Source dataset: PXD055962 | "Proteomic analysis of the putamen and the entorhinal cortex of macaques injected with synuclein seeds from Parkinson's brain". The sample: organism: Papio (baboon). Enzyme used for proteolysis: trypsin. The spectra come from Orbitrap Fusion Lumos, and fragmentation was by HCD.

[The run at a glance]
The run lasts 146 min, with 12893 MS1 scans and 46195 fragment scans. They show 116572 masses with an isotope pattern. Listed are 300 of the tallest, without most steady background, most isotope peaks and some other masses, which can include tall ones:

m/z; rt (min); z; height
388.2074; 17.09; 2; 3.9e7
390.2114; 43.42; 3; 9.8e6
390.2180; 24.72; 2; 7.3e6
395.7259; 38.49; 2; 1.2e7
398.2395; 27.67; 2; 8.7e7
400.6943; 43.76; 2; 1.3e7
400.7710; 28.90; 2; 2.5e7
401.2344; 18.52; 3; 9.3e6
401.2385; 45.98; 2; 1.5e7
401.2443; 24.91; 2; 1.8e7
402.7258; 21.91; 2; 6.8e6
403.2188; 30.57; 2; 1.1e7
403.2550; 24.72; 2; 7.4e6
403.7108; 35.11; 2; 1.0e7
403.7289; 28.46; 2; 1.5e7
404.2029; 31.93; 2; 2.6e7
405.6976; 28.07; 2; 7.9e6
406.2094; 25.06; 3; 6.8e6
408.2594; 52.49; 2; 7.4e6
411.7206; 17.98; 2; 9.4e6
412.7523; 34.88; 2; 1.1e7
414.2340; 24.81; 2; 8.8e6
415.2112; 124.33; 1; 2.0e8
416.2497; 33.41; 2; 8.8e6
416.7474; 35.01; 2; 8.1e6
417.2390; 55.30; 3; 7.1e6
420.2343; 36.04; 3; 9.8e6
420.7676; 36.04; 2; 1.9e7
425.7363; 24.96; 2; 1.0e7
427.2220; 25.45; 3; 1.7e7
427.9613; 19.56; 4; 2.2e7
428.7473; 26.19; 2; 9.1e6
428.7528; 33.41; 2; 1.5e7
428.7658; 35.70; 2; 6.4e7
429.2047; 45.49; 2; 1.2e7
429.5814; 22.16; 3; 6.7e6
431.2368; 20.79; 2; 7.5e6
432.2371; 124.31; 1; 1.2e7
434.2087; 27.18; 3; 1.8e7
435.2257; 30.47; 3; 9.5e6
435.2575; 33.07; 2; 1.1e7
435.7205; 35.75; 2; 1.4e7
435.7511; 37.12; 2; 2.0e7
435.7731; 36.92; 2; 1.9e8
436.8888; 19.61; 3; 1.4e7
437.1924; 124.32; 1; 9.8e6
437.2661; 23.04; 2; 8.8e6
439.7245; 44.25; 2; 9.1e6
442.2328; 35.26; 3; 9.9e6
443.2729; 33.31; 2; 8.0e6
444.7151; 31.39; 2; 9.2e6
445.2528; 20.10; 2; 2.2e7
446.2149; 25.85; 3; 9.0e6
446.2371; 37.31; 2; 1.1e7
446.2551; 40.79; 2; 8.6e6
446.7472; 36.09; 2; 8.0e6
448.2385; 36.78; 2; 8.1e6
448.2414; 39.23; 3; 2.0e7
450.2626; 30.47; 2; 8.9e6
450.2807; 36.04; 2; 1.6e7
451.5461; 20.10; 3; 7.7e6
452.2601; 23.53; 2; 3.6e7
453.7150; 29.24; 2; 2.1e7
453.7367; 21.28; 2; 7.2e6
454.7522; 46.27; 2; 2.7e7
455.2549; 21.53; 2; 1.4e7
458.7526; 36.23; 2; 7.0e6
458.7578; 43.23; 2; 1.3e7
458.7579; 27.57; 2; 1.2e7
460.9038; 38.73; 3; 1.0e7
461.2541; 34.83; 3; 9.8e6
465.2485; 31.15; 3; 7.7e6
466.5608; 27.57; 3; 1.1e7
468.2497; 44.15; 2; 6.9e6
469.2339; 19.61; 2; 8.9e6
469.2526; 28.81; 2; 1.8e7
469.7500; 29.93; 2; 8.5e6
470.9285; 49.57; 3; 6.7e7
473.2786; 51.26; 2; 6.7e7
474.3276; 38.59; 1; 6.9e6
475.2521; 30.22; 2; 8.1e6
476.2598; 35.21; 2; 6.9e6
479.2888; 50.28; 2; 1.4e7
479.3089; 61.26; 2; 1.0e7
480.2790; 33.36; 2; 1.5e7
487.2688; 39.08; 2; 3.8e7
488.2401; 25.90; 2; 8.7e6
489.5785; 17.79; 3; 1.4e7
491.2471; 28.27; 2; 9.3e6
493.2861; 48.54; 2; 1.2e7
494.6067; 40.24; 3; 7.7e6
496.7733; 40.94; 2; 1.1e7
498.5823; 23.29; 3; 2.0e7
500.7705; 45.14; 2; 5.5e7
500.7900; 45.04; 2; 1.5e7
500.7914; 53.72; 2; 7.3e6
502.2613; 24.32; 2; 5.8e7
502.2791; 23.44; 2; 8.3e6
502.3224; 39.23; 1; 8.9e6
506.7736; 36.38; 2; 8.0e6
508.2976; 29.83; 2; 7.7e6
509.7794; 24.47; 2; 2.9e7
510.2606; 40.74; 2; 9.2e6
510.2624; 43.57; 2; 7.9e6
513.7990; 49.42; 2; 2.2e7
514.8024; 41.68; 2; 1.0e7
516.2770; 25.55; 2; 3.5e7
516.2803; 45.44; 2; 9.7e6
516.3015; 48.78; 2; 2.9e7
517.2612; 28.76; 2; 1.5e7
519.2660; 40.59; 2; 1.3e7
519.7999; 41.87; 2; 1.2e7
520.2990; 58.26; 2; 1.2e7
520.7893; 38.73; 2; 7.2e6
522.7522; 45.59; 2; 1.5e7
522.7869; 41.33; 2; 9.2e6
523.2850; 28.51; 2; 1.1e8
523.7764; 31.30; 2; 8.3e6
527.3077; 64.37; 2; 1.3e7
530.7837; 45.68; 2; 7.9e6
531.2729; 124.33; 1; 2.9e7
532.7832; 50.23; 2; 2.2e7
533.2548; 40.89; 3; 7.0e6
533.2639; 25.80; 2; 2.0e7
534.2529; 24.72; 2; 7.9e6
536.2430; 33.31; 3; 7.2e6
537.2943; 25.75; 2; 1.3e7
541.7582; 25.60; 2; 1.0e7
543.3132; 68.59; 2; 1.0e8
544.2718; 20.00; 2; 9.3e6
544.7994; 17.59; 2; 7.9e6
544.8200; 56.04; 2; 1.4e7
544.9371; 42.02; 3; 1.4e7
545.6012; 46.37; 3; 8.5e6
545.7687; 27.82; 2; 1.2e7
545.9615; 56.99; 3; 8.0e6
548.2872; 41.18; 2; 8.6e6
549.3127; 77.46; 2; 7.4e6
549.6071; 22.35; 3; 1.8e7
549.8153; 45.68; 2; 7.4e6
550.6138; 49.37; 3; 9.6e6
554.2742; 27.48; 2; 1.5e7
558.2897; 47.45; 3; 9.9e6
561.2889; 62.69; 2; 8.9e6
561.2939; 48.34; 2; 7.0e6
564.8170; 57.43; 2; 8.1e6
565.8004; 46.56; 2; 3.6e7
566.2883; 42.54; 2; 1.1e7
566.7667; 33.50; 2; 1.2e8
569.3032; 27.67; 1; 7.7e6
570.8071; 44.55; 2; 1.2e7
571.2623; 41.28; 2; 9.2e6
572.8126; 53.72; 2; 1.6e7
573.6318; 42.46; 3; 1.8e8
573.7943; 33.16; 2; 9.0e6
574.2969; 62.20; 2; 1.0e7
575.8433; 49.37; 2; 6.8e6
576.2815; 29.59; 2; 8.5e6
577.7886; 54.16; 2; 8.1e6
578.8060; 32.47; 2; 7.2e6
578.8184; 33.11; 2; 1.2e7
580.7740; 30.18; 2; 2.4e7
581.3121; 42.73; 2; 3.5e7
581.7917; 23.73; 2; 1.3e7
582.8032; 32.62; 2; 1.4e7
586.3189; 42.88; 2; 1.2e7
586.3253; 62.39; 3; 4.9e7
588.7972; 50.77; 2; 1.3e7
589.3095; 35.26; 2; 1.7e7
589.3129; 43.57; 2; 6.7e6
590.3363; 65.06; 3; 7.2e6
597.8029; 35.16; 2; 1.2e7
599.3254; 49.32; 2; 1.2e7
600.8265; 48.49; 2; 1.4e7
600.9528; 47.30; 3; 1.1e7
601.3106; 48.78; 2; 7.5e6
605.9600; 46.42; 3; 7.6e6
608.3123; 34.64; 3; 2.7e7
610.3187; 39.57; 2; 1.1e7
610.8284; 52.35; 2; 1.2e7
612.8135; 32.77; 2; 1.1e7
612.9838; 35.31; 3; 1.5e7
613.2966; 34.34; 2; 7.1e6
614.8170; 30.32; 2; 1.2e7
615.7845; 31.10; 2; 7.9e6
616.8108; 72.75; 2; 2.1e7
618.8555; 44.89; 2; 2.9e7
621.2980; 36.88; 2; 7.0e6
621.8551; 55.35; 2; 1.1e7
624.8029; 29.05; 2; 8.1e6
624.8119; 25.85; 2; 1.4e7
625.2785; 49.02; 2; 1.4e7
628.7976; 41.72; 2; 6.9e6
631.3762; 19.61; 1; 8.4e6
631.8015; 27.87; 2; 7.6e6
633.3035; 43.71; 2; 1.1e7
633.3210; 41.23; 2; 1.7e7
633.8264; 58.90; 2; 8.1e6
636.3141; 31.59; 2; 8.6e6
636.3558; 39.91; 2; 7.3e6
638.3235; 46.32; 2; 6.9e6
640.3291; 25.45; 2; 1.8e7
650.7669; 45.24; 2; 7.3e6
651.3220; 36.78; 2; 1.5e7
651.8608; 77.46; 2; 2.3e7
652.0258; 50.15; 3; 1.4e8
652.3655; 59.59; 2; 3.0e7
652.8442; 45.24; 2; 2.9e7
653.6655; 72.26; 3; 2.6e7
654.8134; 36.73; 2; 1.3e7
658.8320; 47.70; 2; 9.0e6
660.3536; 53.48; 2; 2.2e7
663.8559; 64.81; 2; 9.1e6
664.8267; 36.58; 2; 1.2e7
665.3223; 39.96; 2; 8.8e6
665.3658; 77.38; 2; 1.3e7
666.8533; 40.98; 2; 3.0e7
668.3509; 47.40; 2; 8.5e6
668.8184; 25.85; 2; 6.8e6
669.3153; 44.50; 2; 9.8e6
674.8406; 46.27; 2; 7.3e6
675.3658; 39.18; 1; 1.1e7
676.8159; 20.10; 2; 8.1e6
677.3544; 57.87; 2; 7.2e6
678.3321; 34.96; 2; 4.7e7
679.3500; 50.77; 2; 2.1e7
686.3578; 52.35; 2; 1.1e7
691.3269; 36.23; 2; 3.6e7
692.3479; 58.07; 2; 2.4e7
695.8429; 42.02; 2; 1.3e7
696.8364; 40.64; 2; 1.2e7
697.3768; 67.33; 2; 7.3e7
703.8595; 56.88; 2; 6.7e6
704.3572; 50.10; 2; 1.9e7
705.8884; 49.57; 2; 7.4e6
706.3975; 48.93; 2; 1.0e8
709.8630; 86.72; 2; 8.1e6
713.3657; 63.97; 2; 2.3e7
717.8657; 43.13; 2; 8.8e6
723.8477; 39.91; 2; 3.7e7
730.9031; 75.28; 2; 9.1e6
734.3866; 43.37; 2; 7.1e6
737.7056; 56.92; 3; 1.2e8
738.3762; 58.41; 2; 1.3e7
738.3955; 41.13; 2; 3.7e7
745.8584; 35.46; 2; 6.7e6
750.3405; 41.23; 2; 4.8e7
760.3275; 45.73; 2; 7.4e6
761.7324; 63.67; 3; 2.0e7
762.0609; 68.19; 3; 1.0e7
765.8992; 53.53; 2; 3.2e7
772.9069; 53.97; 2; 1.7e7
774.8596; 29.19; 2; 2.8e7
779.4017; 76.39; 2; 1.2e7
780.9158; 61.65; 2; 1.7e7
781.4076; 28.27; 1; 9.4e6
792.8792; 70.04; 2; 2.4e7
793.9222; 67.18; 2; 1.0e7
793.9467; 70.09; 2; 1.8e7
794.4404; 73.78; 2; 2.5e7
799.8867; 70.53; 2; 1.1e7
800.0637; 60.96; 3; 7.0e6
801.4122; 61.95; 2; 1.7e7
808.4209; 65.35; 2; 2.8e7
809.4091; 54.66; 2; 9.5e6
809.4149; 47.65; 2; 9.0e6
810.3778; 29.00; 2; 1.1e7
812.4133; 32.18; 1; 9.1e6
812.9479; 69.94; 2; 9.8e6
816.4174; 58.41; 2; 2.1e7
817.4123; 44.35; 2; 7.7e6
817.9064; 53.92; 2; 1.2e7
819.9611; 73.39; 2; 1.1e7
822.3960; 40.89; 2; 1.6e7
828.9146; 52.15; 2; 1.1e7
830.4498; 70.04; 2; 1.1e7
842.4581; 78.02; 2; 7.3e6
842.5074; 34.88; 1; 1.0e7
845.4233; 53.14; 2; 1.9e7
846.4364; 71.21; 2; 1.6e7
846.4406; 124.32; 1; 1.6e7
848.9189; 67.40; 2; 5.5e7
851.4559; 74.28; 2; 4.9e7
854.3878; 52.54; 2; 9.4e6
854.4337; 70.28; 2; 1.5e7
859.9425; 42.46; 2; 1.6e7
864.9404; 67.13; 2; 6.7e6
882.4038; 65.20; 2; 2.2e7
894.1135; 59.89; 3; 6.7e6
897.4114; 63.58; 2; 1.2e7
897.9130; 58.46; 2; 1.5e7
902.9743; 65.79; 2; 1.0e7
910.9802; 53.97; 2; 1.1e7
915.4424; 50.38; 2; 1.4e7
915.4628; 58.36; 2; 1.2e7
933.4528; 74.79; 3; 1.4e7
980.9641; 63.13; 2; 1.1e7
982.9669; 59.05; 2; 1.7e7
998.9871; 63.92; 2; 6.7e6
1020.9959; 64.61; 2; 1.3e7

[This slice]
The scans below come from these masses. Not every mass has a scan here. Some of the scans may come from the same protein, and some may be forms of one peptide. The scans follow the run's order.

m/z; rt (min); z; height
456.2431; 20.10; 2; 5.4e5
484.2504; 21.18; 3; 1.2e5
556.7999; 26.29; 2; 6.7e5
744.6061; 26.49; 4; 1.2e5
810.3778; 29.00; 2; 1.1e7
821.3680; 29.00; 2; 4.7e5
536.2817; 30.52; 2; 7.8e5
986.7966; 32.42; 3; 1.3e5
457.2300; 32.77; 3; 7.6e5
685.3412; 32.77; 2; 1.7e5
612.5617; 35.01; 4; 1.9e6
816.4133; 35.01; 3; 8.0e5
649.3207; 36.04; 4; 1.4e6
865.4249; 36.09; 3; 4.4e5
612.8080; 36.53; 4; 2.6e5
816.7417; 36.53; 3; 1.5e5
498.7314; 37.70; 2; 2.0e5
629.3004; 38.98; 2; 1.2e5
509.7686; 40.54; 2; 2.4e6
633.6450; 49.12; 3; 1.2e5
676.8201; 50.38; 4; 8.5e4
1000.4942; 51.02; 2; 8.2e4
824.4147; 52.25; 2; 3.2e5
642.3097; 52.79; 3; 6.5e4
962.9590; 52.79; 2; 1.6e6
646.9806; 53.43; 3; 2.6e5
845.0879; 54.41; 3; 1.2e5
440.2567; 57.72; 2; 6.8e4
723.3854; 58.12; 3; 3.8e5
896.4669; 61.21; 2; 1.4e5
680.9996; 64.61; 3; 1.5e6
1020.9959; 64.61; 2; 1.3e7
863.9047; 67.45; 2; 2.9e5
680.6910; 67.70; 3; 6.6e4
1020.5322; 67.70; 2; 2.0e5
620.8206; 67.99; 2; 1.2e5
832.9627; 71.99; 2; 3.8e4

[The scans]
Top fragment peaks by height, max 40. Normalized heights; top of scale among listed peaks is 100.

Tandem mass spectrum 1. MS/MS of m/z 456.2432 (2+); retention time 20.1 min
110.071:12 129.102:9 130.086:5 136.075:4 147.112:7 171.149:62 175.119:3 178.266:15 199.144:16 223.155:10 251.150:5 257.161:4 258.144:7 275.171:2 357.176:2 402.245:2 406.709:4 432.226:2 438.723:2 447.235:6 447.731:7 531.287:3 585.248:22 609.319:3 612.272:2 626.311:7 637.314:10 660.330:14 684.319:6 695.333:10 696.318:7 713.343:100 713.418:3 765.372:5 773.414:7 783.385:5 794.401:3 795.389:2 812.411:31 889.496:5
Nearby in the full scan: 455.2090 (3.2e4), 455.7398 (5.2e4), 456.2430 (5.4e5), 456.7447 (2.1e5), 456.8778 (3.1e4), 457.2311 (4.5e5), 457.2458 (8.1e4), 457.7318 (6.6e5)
Candidates:
* VVSSIEQK with a sodium ion in place of a proton (+21.982 Da) (unlocalised)	90%
Labelled peaks:
y1-H2O 129.10
y1-NH3 130.09
y1 147.11
a2 171.15
b2 199.14
y2-H2O 257.16
y2-NH3 258.14
y2 275.17
y6^2+ 357.18
y7^2+ 406.71
prec-H2O^2+ 447.24
prec-NH3^2+ 447.73
a6 609.32
y5 626.31
b6 637.31
y6-H2O 695.33
y6-NH3 696.32
y6 713.34
b7 765.37
y7-H2O 794.40
y7-NH3 795.39
y7 812.41

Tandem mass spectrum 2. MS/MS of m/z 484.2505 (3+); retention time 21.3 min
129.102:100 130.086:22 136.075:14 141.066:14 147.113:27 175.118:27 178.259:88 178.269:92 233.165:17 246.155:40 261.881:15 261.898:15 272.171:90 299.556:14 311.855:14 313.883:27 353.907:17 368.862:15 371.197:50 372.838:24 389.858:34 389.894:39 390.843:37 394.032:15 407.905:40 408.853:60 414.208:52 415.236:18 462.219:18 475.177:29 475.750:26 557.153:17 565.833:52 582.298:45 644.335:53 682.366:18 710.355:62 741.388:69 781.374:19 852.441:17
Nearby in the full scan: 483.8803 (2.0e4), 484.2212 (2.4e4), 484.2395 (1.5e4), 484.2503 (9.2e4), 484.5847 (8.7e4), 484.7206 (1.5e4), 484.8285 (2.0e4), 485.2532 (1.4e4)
Candidates:
* RQEPAQPPVSDAR	99%
Labelled peaks:
y1 175.12
y2 246.16
y7^2+ 371.20
b3 414.21
b5 582.30
y6 644.34
a6 682.37
b6 710.36
y7 741.39

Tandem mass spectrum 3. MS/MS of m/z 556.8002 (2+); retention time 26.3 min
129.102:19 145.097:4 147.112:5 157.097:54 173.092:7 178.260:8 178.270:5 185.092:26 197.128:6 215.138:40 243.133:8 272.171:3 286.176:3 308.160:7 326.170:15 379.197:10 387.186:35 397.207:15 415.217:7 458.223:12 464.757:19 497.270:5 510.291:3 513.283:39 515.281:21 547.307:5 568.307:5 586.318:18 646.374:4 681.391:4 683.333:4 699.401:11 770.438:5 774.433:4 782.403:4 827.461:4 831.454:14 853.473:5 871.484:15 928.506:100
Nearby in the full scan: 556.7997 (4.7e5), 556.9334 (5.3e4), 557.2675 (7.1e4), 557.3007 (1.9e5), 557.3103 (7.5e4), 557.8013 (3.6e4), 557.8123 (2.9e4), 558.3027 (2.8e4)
Candidates:
* SPPGQVTEAVK	99%
Labelled peaks:
y1-H2O 129.10
y1 147.11
a2 157.10
b2 185.09
int(QVTE) 458.22
y9^2+ 464.76
y10^2+ 513.28
y5 547.31
y6 646.37
y7 774.43
y8 831.45
y9 928.51

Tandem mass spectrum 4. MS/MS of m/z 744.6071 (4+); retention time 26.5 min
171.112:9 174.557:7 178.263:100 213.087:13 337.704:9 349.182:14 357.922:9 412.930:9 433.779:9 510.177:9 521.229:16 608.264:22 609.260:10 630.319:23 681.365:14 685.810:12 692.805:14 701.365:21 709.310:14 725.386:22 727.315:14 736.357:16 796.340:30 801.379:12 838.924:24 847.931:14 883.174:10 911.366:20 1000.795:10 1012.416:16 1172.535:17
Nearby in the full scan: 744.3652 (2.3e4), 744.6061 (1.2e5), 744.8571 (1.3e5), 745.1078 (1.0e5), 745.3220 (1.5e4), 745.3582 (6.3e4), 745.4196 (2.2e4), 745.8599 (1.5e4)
Candidates:
* QEKPTEKPAETPVATSPTATDSTSGDSSR	90%
Labelled peaks:
y3 349.18
y5 521.23
y6 608.26
y7 709.31
y8 796.34
b16-H2O^2+ 838.92
b16^2+ 847.93
y9 911.37
y10 1012.42

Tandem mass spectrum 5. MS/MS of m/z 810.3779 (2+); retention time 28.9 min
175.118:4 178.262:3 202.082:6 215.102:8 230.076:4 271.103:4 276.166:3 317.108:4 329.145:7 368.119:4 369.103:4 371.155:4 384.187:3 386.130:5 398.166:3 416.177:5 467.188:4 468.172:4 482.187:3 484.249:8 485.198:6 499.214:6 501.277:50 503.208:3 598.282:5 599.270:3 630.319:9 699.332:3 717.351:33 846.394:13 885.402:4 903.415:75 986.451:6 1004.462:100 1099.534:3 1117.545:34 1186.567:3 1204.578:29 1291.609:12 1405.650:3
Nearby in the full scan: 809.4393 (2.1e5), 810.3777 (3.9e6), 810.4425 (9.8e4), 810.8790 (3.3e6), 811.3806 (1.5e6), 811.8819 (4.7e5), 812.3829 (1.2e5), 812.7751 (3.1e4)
Candidates:
* VDNSSLTGESEPQTR	99%
Labelled peaks:
y1 175.12
int(NS) 202.08
b2 215.10
int(DN) 230.08
y2 276.17
int(DNS) 317.11
b3 329.15
b4-H2O 398.17
b4 416.18
y4-NH3 484.25
b5-H2O 485.20
y4 501.28
b5 503.21
b6-H2O 598.28
b6-NH3 599.27
y5 630.32
b7-H2O 699.33
y7 846.39
y9-H2O 986.45
y9 1004.46
y10-H2O 1099.53
y10 1117.55
y11-H2O 1186.57
y11 1204.58
y12 1291.61
y13 1405.65

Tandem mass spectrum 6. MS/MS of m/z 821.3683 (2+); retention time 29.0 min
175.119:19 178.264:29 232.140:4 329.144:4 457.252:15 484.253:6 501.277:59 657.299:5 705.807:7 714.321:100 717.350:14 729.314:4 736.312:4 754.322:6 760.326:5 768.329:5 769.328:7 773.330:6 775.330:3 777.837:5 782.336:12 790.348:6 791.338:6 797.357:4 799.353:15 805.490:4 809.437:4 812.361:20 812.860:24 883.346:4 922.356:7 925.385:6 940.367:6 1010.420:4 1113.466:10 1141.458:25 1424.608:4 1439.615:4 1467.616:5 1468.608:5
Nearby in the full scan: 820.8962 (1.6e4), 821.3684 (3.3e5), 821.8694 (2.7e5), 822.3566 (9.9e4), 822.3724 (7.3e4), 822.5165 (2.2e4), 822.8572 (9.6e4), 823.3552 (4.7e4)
Candidates:
* VDNSSLTGESEPQTR with a sodium ion in place of a proton (+21.982 Da); the site is not settled	40%
Labelled peaks:
y1 175.12
b3 329.14
y4-NH3 484.25
y4 501.28
y12^2+ 657.30
y13-NH3^2+ 705.81
y13^2+ 714.32
prec-H2O^2+ 812.36
prec-NH3^2+ 812.86
b9 925.39
a11 1113.47
b11 1141.46
a14 1439.62
b14 1467.62
b14 isotope 1468.61

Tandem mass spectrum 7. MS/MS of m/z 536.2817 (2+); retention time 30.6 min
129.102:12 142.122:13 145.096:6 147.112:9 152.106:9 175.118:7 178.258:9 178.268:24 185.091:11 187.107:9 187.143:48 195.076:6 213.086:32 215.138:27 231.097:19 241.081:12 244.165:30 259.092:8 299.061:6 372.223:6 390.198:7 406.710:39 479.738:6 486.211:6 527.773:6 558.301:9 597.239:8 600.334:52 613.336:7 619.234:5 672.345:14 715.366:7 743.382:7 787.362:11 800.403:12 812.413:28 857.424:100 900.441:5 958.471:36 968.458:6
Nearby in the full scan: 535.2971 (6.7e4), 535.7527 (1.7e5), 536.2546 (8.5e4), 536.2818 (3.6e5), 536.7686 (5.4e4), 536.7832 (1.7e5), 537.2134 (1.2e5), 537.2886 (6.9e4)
Candidates:
* LTGGANWQPK	99%
Labelled peaks:
y1-H2O 129.10
y1 147.11
a2 187.14
b2 215.14
y2 244.17
y3 372.22
y9^2+ 479.74
prec-NH3^2+ 527.77
y4 558.30
y5 672.35
y6 743.38
y7 800.40
y8 857.42
y9 958.47

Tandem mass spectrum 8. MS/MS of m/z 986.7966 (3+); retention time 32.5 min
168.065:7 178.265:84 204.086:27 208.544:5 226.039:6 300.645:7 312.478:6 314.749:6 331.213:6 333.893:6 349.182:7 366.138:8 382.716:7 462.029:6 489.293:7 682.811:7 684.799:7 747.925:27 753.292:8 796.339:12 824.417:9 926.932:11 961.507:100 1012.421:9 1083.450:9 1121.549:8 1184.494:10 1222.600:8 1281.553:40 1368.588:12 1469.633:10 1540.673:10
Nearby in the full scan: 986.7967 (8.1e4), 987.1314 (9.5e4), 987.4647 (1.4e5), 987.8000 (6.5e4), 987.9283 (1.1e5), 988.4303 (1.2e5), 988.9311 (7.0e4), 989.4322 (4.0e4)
Relative to scan 4, this peptide measures about 17.03 Da lighter. The peaks in common include that scan's y3, y8 and y10.
Candidates:
* (pyro)-QEKPTEKPAETPVATSPTATDSTSGDSSR	90%
Labelled peaks:
y3 349.18
y14^2+ 684.80
y8 796.34
b7 824.42
y10 1012.42
y11 1083.45
b10 1121.55
y12 1184.49
b11 1222.60
y13 1281.55
y14 1368.59
y15 1469.63
y16 1540.67

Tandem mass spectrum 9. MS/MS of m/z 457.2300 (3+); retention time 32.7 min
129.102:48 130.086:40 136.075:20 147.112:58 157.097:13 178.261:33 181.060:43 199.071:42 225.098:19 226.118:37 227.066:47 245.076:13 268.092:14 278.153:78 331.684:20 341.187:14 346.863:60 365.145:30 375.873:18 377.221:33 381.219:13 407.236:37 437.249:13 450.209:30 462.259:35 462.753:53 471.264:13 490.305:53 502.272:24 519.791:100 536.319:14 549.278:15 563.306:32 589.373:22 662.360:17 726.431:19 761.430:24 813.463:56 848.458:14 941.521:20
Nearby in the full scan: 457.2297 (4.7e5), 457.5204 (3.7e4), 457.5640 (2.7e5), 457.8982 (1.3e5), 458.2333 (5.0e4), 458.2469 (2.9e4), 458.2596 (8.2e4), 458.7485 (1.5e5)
Candidates:
* EDSPQSHVLVMK	99%
Labelled peaks:
y1-H2O 129.10
y1-NH3 130.09
y1 147.11
int(SH) 225.10
int(PQ) 226.12
b2-H2O 227.07
b2 245.08
y2 278.15
y9^3+ 346.86
y10^3+ 375.87
y3 377.22
y7^2+ 407.24
int(SHVL) 437.25
int(PQSH) 450.21
y8-H2O^2+ 462.26
y8-NH3^2+ 462.75
y8^2+ 471.26
y4 490.31
y9^2+ 519.79
int(PQSHV) 549.28
y10^2+ 563.31
y5 589.37
int(PQSHVL) 662.36
y6 726.43
y7 813.46
y8 941.52

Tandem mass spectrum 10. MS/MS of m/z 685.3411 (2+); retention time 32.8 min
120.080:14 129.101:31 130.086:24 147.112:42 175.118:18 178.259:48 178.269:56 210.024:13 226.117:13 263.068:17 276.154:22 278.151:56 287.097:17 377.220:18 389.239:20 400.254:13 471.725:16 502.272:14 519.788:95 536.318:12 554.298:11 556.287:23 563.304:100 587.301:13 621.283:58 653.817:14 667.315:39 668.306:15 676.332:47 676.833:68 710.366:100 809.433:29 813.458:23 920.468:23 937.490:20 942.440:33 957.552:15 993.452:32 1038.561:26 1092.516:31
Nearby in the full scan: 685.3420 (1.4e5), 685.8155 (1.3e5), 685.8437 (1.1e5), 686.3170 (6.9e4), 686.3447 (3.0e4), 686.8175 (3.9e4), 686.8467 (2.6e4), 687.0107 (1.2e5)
Same neutral mass as scan 9, at another charge and at about the same time. The peaks in common include that scan's y1, y2, y3, y7, y9^2+ and y10^2+.
Candidates:
* EDSPQSHVLVMK	99%
Labelled peaks:
y1-H2O 129.10
y1-NH3 130.09
y1 147.11
int(PQ) 226.12
y2 278.15
y3 377.22
y9^2+ 519.79
y10-H2O^2+ 554.30
y10^2+ 563.30
prec-H2O^2+ 676.33
prec-H2O^2+ isotope 676.83
y7 813.46
b9 993.45
y9 1038.56
b10 1092.52
Likely co-fragmented peptide: GNDM(ox)QVGTYIEK (2+, m/z 685.82): y2 276.15, b3 287.10, y3 389.24, y6 710.37, y7 809.43, y8 937.49

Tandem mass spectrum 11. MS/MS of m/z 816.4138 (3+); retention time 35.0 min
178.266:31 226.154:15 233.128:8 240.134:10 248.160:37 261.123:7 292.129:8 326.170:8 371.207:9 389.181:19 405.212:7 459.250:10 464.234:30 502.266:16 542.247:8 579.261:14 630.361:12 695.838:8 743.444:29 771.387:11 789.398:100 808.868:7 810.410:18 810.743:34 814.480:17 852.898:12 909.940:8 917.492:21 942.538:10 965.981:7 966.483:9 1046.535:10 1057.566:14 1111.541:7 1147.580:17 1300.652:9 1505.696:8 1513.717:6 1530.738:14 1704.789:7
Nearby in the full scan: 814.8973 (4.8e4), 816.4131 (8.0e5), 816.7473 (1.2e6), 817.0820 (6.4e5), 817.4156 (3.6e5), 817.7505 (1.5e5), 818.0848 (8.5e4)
Candidates:
* KPYQLIAQDNETEKPIDSETK	99%
Labelled peaks:
b2 226.15
int(PY-CO) 233.13
y2 248.16
int(PY) 261.12
int(YQ) 292.13
int(PID) 326.17
b3-H2O 371.21
int(PYQ) 389.18
int(YQL) 405.21
y8^2+ 459.25
y4 464.23
int(PYQL) 502.27
int(PIDSE) 542.25
y5 579.26
b5 630.36
y12^2+ 695.84
b6 743.44
y7-H2O 771.39
y7 789.40
y14-NH3^2+ 808.87
prec-H2O^3+ 810.41
prec-NH3^3+ 810.74
b7 814.48
y15^2+ 852.90
y8 917.49
b8 942.54
y17^2+ 965.98
y17^2+ isotope 966.48
y9 1046.54
b9 1057.57
y19^2+ 1111.54
y10 1147.58
b11 1300.65
y13 1505.70
b13-NH3 1513.72
b13 1530.74
y15 1704.79

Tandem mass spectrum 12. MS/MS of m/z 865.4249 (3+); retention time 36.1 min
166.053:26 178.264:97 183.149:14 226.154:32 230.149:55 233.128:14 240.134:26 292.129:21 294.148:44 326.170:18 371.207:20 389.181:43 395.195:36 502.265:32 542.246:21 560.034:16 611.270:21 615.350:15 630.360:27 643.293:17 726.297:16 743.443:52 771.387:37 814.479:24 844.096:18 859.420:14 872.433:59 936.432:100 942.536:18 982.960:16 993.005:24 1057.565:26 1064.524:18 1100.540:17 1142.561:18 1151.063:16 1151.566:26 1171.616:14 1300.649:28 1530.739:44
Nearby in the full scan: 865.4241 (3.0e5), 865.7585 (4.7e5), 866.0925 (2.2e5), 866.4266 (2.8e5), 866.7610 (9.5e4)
Compared with scan 11, the neutral mass is about 147.03 Da heavier. Recurring here: scan 11's b2, b5, b6, b7, b8, b9, b11 and b13. Moved by the same mass: scan 11's y2 to 395.20 (y3 here), y4 to 611.27 (y5 here), y5 to 726.30 (y6 here), y7 to 936.43 (y8 here), y8 to 1064.52 (y9 here).
Candidates:
* KPYQLIAQDNETEKPIDSETKM(ox)	99%
Labelled peaks:
y1 166.05
b2 226.15
y2-CH4SO 230.15
int(YQ) 292.13
y2 294.15
int(PID) 326.17
b3-H2O 371.21
int(PYQ) 389.18
y3 395.20
int(PYQL) 502.27
int(PIDSE) 542.25
y5 611.27
int(PYQLI) 615.35
b5 630.36
int(PIDSET) 643.29
y6 726.30
b6 743.44
b7 814.48
prec-CH4SO^3+ 844.10
prec-H2O^3+ 859.42
y8-CH4SO 872.43
y8 936.43
b8 942.54
y17^2+ 982.96
b9 1057.57
y9 1064.52
b19^2+ 1100.54
b20^2+ 1151.06
b20^2+ isotope 1151.57
b10 1171.62
b11 1300.65
b13 1530.74

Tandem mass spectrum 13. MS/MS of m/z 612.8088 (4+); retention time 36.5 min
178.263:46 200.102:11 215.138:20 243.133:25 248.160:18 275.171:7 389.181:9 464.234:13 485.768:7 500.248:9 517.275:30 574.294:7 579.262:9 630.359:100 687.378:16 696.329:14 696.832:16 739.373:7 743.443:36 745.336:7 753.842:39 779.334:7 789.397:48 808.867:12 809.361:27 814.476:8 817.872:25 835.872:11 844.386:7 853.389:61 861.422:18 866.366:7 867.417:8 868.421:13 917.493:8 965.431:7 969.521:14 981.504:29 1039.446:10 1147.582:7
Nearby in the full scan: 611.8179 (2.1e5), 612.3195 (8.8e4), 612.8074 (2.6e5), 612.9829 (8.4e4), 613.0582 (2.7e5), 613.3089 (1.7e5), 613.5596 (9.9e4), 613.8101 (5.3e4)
Compared with scan 11, this peptide measures about 0.99 Da heavier. Shared peaks include scan 11's b6, b7, y2, y4, y5, y7, y8 and y10. Moved by the same mass, divided by the ion's charge: that scan's y12^2+ to 696.33, y15^2+ to 853.39.
Candidates:
* KPYQLIAQDN(deam)ETEKPIDSETK	95%
Labelled peaks:
int(AQ) 200.10
y2 248.16
int(PYQ) 389.18
y4 464.23
b4-NH3 500.25
b4 517.28
y10^2+ 574.29
y5 579.26
b5 630.36
y12^2+ 696.33
y12^2+ isotope 696.83
b6 743.44
y13^2+ 753.84
y7 789.40
y14-H2O^2+ 808.87
y14-NH3^2+ 809.36
b7 814.48
y14^2+ 817.87
y15-H2O^2+ 844.39
y15^2+ 853.39
y8 917.49
y10 1147.58

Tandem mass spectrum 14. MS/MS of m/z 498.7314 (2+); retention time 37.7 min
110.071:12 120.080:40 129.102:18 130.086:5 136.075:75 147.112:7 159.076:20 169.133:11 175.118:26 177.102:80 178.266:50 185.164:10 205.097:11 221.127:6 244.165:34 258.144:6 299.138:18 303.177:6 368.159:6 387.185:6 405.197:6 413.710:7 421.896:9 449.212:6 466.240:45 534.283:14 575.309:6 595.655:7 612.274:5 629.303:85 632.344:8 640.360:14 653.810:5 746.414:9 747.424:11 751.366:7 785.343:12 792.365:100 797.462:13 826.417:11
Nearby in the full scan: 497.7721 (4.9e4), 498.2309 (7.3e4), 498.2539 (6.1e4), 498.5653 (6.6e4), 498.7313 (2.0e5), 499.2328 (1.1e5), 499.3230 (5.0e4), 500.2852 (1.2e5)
Candidates:
* GFYYYQR	99%
Labelled peaks:
immonium F 120.08
immonium Y 136.08
y1 175.12
a2 177.10
b2 205.10
y2 303.18
b3 368.16
y3-NH3 449.21
y3 466.24
y4-NH3 612.27
y4 629.30
y5 792.37

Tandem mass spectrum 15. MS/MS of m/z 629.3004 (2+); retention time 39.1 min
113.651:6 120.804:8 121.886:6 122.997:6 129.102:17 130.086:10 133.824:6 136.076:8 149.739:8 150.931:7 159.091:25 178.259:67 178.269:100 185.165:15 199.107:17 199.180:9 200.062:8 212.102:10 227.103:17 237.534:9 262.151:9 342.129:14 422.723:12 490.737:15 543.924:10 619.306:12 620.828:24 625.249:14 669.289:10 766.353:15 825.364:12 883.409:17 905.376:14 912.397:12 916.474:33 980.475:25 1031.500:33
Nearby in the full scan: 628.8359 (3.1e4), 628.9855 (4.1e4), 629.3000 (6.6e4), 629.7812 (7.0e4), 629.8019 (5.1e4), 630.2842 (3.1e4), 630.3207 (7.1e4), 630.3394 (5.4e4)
Candidates:
* PEDPSLLEDSR	75%
Labelled peaks:
a2 199.11
b2 227.10
y2 262.15
b3 342.13
y5 619.31
y8 916.47
y9 1031.50

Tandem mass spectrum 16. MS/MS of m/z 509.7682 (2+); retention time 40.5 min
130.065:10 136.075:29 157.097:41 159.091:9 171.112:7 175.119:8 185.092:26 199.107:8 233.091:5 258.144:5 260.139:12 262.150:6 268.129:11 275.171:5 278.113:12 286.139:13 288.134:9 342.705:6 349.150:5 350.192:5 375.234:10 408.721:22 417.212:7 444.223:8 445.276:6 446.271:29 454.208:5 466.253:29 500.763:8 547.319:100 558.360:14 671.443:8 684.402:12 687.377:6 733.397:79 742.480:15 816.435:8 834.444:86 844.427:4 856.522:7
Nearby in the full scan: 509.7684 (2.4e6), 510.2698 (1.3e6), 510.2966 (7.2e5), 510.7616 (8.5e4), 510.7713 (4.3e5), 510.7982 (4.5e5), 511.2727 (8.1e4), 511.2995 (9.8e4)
Candidates:
* SPTWTALSR	99%
Labelled peaks:
a2 157.10
immonium W 159.09
int(PT-CO) 171.11
y1 175.12
b2 185.09
int(PT) 199.11
a3 258.14
int(TW-CO) 260.14
y2 262.15
b3-H2O 268.13
b3 286.14
int(TW) 288.13
y3 375.23
y7-H2O^2+ 408.72
y4 446.27
b4-H2O 454.21
y8^2+ 466.25
prec-H2O^2+ 500.76
y5 547.32
y6 733.40
y7-H2O 816.44
y7 834.44
Likely co-fragmented peptide: YNALLAVQK (2+, m/z 510.30): y2 275.17, b2 278.11, b3 349.15, y4 445.28, y5 558.36, y6 671.44, y7 742.48, y8 856.52

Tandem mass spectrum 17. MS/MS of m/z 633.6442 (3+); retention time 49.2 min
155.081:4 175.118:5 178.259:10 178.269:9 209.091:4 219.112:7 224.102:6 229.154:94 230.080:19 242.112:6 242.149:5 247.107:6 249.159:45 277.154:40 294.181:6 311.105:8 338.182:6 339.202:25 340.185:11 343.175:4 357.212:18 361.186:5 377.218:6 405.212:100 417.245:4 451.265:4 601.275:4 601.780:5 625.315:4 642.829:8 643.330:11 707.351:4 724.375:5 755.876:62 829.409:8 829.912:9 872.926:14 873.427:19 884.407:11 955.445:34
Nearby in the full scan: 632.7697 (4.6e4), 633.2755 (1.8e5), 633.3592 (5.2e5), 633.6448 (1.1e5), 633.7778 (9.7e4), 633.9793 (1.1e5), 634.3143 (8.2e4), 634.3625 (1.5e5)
Candidates:
* GPSFPEPLREEQDLER	90%
Labelled peaks:
b2 155.08
y1 175.12
b3-H2O 224.10
b3 242.11
y3 417.25
y10^2+ 642.83
y10^2+ isotope 643.33
y11^2+ 707.35
y12^2+ 755.88
y13^2+ 829.41
y13^2+ isotope 829.91
y14^2+ 872.93
y14^2+ isotope 873.43
Likely co-fragmented peptide: YM(ox)AC(cam)C(cam)LLYR (2+, m/z 633.28): b2 311.11, y2 338.18, y3 451.27, y5 724.38, y6 884.41, y7 955.45

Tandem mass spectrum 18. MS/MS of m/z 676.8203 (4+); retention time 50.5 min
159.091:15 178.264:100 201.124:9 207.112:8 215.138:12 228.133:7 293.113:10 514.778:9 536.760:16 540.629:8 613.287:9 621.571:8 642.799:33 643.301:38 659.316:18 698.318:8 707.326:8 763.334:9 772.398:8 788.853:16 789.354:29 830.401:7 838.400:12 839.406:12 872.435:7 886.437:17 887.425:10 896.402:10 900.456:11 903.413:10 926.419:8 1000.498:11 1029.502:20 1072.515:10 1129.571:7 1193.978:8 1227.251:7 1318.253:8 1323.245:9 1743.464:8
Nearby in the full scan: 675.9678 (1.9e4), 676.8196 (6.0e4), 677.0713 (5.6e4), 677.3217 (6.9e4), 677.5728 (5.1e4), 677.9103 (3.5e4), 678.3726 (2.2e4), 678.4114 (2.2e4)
Candidates:
* KLNE(me)C(cam)LQEVYEPDWPGRDEANK	30%
* K(me)LNEC(cam)LQEVYEPDWPGRDEANK	10%
The doubt is over which residue is modified.
Labelled peaks for the leading candidate:
immonium W 159.09
y9^2+ 536.76
y11^2+ 642.80
y11^2+ isotope 643.30
b5 659.32
y12-H2O^2+ 698.32
y12^2+ 707.33
b6 772.40
y13^2+ 788.85
y13^2+ isotope 789.35
y8 886.44
b7 900.46
b8 1029.50
y9 1072.52

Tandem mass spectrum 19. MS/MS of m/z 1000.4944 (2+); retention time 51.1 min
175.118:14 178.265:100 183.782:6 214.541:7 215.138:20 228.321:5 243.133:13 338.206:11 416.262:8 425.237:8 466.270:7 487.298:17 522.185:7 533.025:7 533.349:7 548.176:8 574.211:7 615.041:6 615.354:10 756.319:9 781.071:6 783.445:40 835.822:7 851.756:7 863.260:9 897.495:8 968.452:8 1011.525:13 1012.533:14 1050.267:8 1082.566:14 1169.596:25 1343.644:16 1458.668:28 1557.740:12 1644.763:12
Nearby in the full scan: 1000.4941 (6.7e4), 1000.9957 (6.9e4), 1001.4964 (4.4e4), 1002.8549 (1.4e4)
Candidates:
* EILSVDC(pam)SANNPAQAQLR	90%
Labelled peaks:
y1 175.12
a2 215.14
b2 243.13
b3-H2O 338.21
y3 416.26
b4-H2O 425.24
y4 487.30
y5 615.35
y7 783.45
y8 897.50
y9 1011.53
y9 isotope 1012.53
y10 1082.57
y11 1169.60
y12 1343.64
y13 1458.67
y14 1557.74
y15 1644.76

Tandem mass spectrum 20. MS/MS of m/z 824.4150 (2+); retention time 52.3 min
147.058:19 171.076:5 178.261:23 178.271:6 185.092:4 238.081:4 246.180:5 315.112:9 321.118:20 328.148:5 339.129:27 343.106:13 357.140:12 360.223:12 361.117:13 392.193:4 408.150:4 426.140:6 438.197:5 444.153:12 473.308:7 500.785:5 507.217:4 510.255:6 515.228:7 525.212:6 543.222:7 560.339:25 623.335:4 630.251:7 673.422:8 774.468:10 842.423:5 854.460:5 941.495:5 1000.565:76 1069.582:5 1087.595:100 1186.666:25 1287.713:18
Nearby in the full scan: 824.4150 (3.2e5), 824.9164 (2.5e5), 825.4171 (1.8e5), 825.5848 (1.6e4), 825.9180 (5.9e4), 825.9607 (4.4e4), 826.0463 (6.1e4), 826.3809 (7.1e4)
Candidates:
* E(me)GC(cam)TVSPETISLNVK	90%
Labelled peaks:
int(SP) 185.09
y2 246.18
int(PET) 328.15
b3-H2O 343.11
y3 360.22
b3 361.12
b4-H2O 444.15
y4 473.31
y9^2+ 500.79
b5-H2O 543.22
y5 560.34
b6-H2O 630.25
y6 673.42
y7 774.47
y9 1000.57
y10-H2O 1069.58
y10 1087.60
y11 1186.67
y12 1287.71

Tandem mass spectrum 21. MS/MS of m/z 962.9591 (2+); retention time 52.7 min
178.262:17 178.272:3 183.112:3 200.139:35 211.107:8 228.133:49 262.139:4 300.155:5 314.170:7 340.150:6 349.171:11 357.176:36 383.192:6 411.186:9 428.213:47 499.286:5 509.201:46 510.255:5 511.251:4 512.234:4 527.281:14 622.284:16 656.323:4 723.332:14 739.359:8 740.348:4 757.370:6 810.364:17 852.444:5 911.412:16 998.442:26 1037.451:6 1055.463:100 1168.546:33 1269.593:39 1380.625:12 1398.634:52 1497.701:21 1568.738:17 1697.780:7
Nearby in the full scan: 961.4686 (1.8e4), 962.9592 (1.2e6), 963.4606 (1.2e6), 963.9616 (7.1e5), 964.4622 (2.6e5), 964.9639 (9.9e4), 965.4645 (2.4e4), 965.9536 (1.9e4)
Candidates:
* NLEAVETLGSTSTIC(cam)SDK	99%
Labelled peaks:
a2 200.14
b2-NH3 211.11
b2 228.13
y2 262.14
int(EAV) 300.16
int(LEA) 314.17
b3-NH3 340.15
y3 349.17
b3 357.18
b4-NH3 411.19
b4 428.21
a5 499.29
y4 509.20
b5-NH3 510.26
b5 527.28
y5 622.28
b6 656.32
y6 723.33
b7-H2O 739.36
b7-NH3 740.35
b7 757.37
y7 810.36
b8-H2O 852.44
y8 911.41
y9 998.44
y10-H2O 1037.45
y10 1055.46
y11 1168.55
y12 1269.59
y13-H2O 1380.63
y13 1398.63
y14 1497.70
y15 1568.74
y16 1697.78

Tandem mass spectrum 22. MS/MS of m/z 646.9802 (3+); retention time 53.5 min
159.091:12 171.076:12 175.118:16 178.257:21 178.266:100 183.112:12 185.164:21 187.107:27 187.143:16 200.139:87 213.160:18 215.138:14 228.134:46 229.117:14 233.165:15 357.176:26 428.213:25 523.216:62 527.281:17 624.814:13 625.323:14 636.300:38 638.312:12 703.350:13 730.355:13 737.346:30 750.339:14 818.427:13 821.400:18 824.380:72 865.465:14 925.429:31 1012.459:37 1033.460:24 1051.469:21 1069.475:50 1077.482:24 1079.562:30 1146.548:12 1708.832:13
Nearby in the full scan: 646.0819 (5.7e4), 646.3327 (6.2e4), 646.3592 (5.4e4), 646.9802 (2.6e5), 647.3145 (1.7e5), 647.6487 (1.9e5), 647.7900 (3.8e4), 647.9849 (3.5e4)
Candidates: none found

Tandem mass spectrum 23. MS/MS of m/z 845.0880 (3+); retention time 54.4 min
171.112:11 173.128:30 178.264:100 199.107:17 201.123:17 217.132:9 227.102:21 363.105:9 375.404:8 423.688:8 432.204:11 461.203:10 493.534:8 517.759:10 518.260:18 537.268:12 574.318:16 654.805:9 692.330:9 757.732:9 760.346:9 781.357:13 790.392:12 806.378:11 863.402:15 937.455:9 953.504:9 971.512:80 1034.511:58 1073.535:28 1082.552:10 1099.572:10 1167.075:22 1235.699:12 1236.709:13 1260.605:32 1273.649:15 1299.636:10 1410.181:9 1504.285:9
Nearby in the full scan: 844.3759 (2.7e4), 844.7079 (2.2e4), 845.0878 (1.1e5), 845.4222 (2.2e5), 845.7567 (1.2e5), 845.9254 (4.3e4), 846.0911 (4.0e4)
Candidates:
* VTPSQEHLNGPLPEPFTN(deam)GEIQK	90%
Labelled peaks:
a2 173.13
b2 201.12
int(PFTN(deam)) 461.20
y9^2+ 517.76
y5 574.32
int(PSQEHL) 692.33
y7 790.39
y8 937.46
y9 1034.51
y21^2+ 1167.08
y11 1260.61
b12 1273.65

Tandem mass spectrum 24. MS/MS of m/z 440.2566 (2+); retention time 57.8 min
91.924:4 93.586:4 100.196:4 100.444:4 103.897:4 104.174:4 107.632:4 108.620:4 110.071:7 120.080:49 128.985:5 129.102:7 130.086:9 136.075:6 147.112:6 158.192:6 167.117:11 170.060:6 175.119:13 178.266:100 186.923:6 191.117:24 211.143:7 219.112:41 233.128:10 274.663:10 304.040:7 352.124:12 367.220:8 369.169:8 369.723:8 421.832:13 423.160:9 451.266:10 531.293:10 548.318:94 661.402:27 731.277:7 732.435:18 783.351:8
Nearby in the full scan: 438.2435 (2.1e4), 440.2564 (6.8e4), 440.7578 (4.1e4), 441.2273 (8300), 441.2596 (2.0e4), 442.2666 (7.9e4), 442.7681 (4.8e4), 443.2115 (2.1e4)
Candidates:
* FALPYIR	90%
Labelled peaks:
immonium F 120.08
immonium Y 136.08
y1 175.12
a2 191.12
int(LP) 211.14
b2 219.11
y4^2+ 274.66
y3 451.27
y4-NH3 531.29
y4 548.32
y5 661.40
y6 732.44

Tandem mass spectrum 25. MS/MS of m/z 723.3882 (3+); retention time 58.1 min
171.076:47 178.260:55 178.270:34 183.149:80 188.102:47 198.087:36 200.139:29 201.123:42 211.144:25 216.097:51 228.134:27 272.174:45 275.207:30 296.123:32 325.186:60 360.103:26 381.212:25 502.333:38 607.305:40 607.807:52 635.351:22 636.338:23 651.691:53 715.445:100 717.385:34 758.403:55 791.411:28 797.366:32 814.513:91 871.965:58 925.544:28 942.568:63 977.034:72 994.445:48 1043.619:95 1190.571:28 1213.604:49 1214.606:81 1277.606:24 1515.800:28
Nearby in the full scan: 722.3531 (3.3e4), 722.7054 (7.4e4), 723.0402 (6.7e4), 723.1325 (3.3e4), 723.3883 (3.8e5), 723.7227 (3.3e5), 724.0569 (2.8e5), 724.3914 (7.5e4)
Candidates:
* QSPINIDEDLTQVNVNLKK	99%
Labelled peaks:
int(PI-CO) 183.15
a2 188.10
b2-H2O 198.09
int(IN-CO) 200.14
int(PI) 211.14
b2 216.10
int(IN) 228.13
y2 275.21
b3-NH3 296.12
int(PIN) 325.19
int(DED) 360.10
y4 502.33
b6-H2O 635.35
b6-NH3 636.34
y17^3+ 651.69
y6 715.45
prec-H2O^3+ 717.39
y13^2+ 758.40
y7 814.51
y15^2+ 871.97
y8-NH3 925.54
y8 942.57
y17^2+ 977.03
b9-H2O 994.45
y9 1043.62
y13 1515.80

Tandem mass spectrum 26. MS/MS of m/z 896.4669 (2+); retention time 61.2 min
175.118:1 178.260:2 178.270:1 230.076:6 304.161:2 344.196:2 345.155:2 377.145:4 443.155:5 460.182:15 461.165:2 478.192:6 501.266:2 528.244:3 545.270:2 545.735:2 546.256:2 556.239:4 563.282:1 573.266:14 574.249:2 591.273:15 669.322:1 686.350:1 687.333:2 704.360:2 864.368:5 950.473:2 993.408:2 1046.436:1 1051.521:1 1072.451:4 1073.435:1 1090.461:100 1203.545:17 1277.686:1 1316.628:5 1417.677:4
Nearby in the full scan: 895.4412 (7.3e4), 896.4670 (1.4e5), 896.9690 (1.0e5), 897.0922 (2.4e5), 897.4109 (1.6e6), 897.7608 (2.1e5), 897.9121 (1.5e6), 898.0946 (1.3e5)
Candidates: none found

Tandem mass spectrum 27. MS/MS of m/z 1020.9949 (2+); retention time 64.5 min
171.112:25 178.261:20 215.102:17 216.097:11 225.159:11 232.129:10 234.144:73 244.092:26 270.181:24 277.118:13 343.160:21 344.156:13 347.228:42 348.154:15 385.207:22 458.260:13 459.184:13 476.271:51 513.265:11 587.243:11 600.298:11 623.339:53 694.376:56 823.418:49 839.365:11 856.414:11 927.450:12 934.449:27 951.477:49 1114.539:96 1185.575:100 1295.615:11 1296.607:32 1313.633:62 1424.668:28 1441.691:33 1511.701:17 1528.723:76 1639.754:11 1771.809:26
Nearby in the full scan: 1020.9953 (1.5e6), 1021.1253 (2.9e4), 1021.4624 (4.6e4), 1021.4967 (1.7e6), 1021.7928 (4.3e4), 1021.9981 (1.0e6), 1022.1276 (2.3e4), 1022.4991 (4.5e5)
Candidates:
* GIVDQSQQAYQEAFEISK	99%
Labelled peaks:
b2 171.11
int(VD) 215.10
int(QS) 216.10
y2 234.14
int(DQ) 244.09
b3 270.18
int(FE) 277.12
int(VDQ) 343.16
int(QSQ) 344.16
y3 347.23
int(EAF) 348.15
b4 385.21
y4-H2O 458.26
int(DQSQ) 459.18
y4 476.27
b5 513.27
b6 600.30
y5 623.34
y6 694.38
y7 823.42
b8 856.41
b9 927.45
y8-NH3 934.45
y8 951.48
y9 1114.54
y10 1185.58
y11-H2O 1295.62
y11-NH3 1296.61
y11 1313.63
y12-NH3 1424.67
y12 1441.69
y13-NH3 1511.70
y13 1528.72
y14-NH3 1639.75
y15 1771.81

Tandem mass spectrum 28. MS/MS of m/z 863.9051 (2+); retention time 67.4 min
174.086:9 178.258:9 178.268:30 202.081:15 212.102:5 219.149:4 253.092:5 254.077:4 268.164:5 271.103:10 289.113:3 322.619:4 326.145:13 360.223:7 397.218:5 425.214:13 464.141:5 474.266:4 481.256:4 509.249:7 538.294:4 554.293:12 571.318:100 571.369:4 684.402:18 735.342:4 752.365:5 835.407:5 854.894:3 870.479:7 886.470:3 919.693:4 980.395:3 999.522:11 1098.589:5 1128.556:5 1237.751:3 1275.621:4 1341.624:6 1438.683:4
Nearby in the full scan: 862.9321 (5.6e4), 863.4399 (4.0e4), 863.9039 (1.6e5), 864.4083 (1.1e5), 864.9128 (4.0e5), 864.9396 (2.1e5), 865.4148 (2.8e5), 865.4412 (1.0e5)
Candidates:
* NSSYFEEWIPNNVK	75%
Labelled peaks:
a2 174.09
b2 202.08
int(PN) 212.10
b3-H2O 271.10
b3 289.11
int(PNN) 326.15
y3 360.22
int(PNNV) 425.21
y4 474.27
y5-NH3 554.29
y5 571.32
y6 684.40
prec-H2O^2+ 854.89
y7 870.48
y8 999.52
y9 1128.56
y10 1275.62
y11 1438.68

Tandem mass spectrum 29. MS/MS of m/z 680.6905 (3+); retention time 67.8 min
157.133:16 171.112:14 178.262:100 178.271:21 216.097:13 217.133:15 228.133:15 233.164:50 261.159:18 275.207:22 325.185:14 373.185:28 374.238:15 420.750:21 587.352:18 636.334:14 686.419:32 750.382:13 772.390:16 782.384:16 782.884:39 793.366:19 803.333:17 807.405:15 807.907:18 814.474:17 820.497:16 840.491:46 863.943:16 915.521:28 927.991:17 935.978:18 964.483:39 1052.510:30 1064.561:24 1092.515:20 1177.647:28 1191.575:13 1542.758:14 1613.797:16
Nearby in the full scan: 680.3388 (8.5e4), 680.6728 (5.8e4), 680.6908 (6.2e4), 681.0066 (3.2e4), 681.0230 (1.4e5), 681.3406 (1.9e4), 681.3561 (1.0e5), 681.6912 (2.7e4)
Relative to scan 25, this peptide measures about 128.09 Da lighter. Shared peaks include scan 25's b2. Moved by the same mass: scan 25's y4 to 374.24 (y3 here), y6 to 587.35 (y5 here), y7 to 686.42 (y6 here), y8 to 814.47 (y7 here), y9 to 915.52 (y8 here).
Candidates:
* QSPINIDEDLTQVNVNLK	90%
Labelled peaks:
b2 216.10
y3 374.24
y5 587.35
b6-NH3 636.33
y6 686.42
b7-H2O 750.38
y7 814.47
y8 915.52

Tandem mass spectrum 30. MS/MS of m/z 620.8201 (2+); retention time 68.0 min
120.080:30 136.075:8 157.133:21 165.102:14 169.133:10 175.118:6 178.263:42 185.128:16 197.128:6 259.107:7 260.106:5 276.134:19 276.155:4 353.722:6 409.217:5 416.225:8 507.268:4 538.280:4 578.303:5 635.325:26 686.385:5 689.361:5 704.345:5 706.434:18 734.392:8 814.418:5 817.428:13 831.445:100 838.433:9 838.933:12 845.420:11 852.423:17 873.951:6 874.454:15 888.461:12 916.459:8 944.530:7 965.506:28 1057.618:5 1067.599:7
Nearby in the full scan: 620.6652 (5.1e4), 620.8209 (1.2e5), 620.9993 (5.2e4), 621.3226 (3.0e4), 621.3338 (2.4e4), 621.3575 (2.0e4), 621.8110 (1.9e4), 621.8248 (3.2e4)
Candidates:
* FQLYNWLEK	99%
Labelled peaks:
immonium F 120.08
immonium Y 136.08
b2-NH3 259.11
b2 276.13
y2 276.16
y8-H2O^2+ 538.28
y5 689.36
y6 852.42

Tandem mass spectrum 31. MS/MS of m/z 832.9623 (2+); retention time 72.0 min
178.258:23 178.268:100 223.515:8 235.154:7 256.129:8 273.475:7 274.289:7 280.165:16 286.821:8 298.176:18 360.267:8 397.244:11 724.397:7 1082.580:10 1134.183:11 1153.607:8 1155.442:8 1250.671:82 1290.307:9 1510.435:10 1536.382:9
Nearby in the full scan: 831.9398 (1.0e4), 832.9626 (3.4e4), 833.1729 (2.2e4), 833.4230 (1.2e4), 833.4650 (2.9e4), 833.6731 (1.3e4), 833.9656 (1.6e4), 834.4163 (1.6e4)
Candidates:
* LTTVPASFSSLSSLVR	60%
Labelled peaks:
int(PAS) 256.13
b3-H2O 298.18
b4-H2O 397.24
y10 1082.58
y11 1153.61
y12 1250.67

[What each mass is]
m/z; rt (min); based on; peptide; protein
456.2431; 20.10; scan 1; VVSSIEQK with a sodium ion in place of a proton (+21.982 Da) (unlocalised); 14-3-3 domain-containing protein (A0A096NQ71)
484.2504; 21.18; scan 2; RQEPAQPPVSDAR; WASF3
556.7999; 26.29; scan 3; SPPGQVTEAVK; aldose reductase (A0A096N0G7)
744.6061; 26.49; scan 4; QEKPTEKPAETPVATSPTATDSTSGDSSR; RAD23B
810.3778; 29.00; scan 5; VDNSSLTGESEPQTR; ATP1A3
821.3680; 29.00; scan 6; VDNSSLTGESEPQTR with a sodium ion in place of a proton (+21.982 Da) (unlocalised) (only a guess); ATP1A3, if the peptide is right
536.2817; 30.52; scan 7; LTGGANWQPK; SNAP91
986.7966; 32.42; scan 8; (pyro)-QEKPTEKPAETPVATSPTATDSTSGDSSR; RAD23B
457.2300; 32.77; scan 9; EDSPQSHVLVMK; ATP1A2
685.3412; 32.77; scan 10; EDSPQSHVLVMK; ATP1A2
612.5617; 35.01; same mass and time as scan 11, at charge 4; KPYQLIAQDNETEKPIDSETK; SLC1A3
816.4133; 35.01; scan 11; KPYQLIAQDNETEKPIDSETK; SLC1A3
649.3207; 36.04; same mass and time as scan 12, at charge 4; KPYQLIAQDNETEKPIDSETKM(ox); SLC1A3
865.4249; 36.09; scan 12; KPYQLIAQDNETEKPIDSETKM(ox); SLC1A3
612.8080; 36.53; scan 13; KPYQLIAQDN(deam)ETEKPIDSETK; SLC1A3
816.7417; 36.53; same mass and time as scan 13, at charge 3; KPYQLIAQDN(deam)ETEKPIDSETK; SLC1A3
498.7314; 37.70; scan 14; GFYYYQR; OPA1
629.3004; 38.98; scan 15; PEDPSLLEDSR (uncertain); aldose reductase (A0A096N0G7), if the peptide is right
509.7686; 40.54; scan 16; SPTWTALSR; ATP1A2
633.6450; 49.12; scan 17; GPSFPEPLREEQDLER; UROD
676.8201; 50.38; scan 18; KLNE(me)C(cam)LQEVYEPDWPGRDEANK (only a guess); BIN1, if the peptide is right
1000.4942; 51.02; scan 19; EILSVDC(pam)SANNPAQAQLR; CLU
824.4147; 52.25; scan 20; E(me)GC(cam)TVSPETISLNVK; OPA1
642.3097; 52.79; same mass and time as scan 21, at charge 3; NLEAVETLGSTSTIC(cam)SDK; ATP1A3
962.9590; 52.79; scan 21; NLEAVETLGSTSTIC(cam)SDK; ATP1A3
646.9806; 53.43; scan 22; unknown; -
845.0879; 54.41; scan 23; VTPSQEHLNGPLPEPFTN(deam)GEIQK; NHERF1
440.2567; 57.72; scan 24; FALPYIR; UROD
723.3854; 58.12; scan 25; QSPINIDEDLTQVNVNLKK; PTPRZ1
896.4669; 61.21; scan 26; unknown; -
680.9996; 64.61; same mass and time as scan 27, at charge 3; GIVDQSQQAYQEAFEISK; 14-3-3 domain-containing protein (A0A096NQ71)
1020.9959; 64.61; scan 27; GIVDQSQQAYQEAFEISK; 14-3-3 domain-containing protein (A0A096NQ71)
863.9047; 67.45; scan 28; NSSYFEEWIPNNVK (uncertain); -
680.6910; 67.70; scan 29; QSPINIDEDLTQVNVNLK; PTPRZ1
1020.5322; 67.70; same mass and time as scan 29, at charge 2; QSPINIDEDLTQVNVNLK; PTPRZ1
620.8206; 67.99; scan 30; FQLYNWLEK; RAVE complex protein Rav1 C-terminal domain-containing protein (A0A8I5NC54)
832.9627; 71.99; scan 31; LTTVPASFSSLSSLVR (uncertain); LRRC40, if the peptide is right

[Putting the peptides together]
- Scans 1 and 27: 2 peptides of 14-3-3 domain-containing protein (A0A096NQ71, Papio anubis). These scans cover residues 61-68 and 140-157 of its 245 residues.
- Scans 5 and 21: 2 peptides of Sodium/potassium-transporting ATPase subunit alpha (ATP1A3, A0A2I3LDI5, Papio anubis). These scans cover residues 216-230 and 363-380 of its 1026 residues. Scan 6 may belong here too.
- Scans 9, 10 and 16: 2 peptides of Sodium/potassium-transporting ATPase subunit alpha (ATP1A2, A0A096ML67, Papio anubis). These scans cover residues 413-421 and 494-505 of its 1061 residues.
- Scans 11, 12 and 13: 2 peptides of Amino acid transporter (SLC1A3, A0A2I3LY38, Papio anubis). These scans cover residues 521-542 of its 542 residues.
- Scans 14 and 20: 2 peptides of Dynamin-like GTPase OPA1, mitochondrial (OPA1, A0A096N7T0, Papio anubis). These scans cover residues 410-424 and 896-902 of its 997 residues.
- Scans 17 and 24: 2 peptides of Uroporphyrinogen decarboxylase (UROD, A0A096NWC2, Papio anubis). These scans cover residues 105-120 and 232-238 of its 367 residues.
- Scans 25 and 29: 2 peptides of Receptor-type tyrosine-protein phosphatase zeta (PTPRZ1, A0A096MQ68, Papio anubis). These scans cover residues 61-79 of its 2319 residues.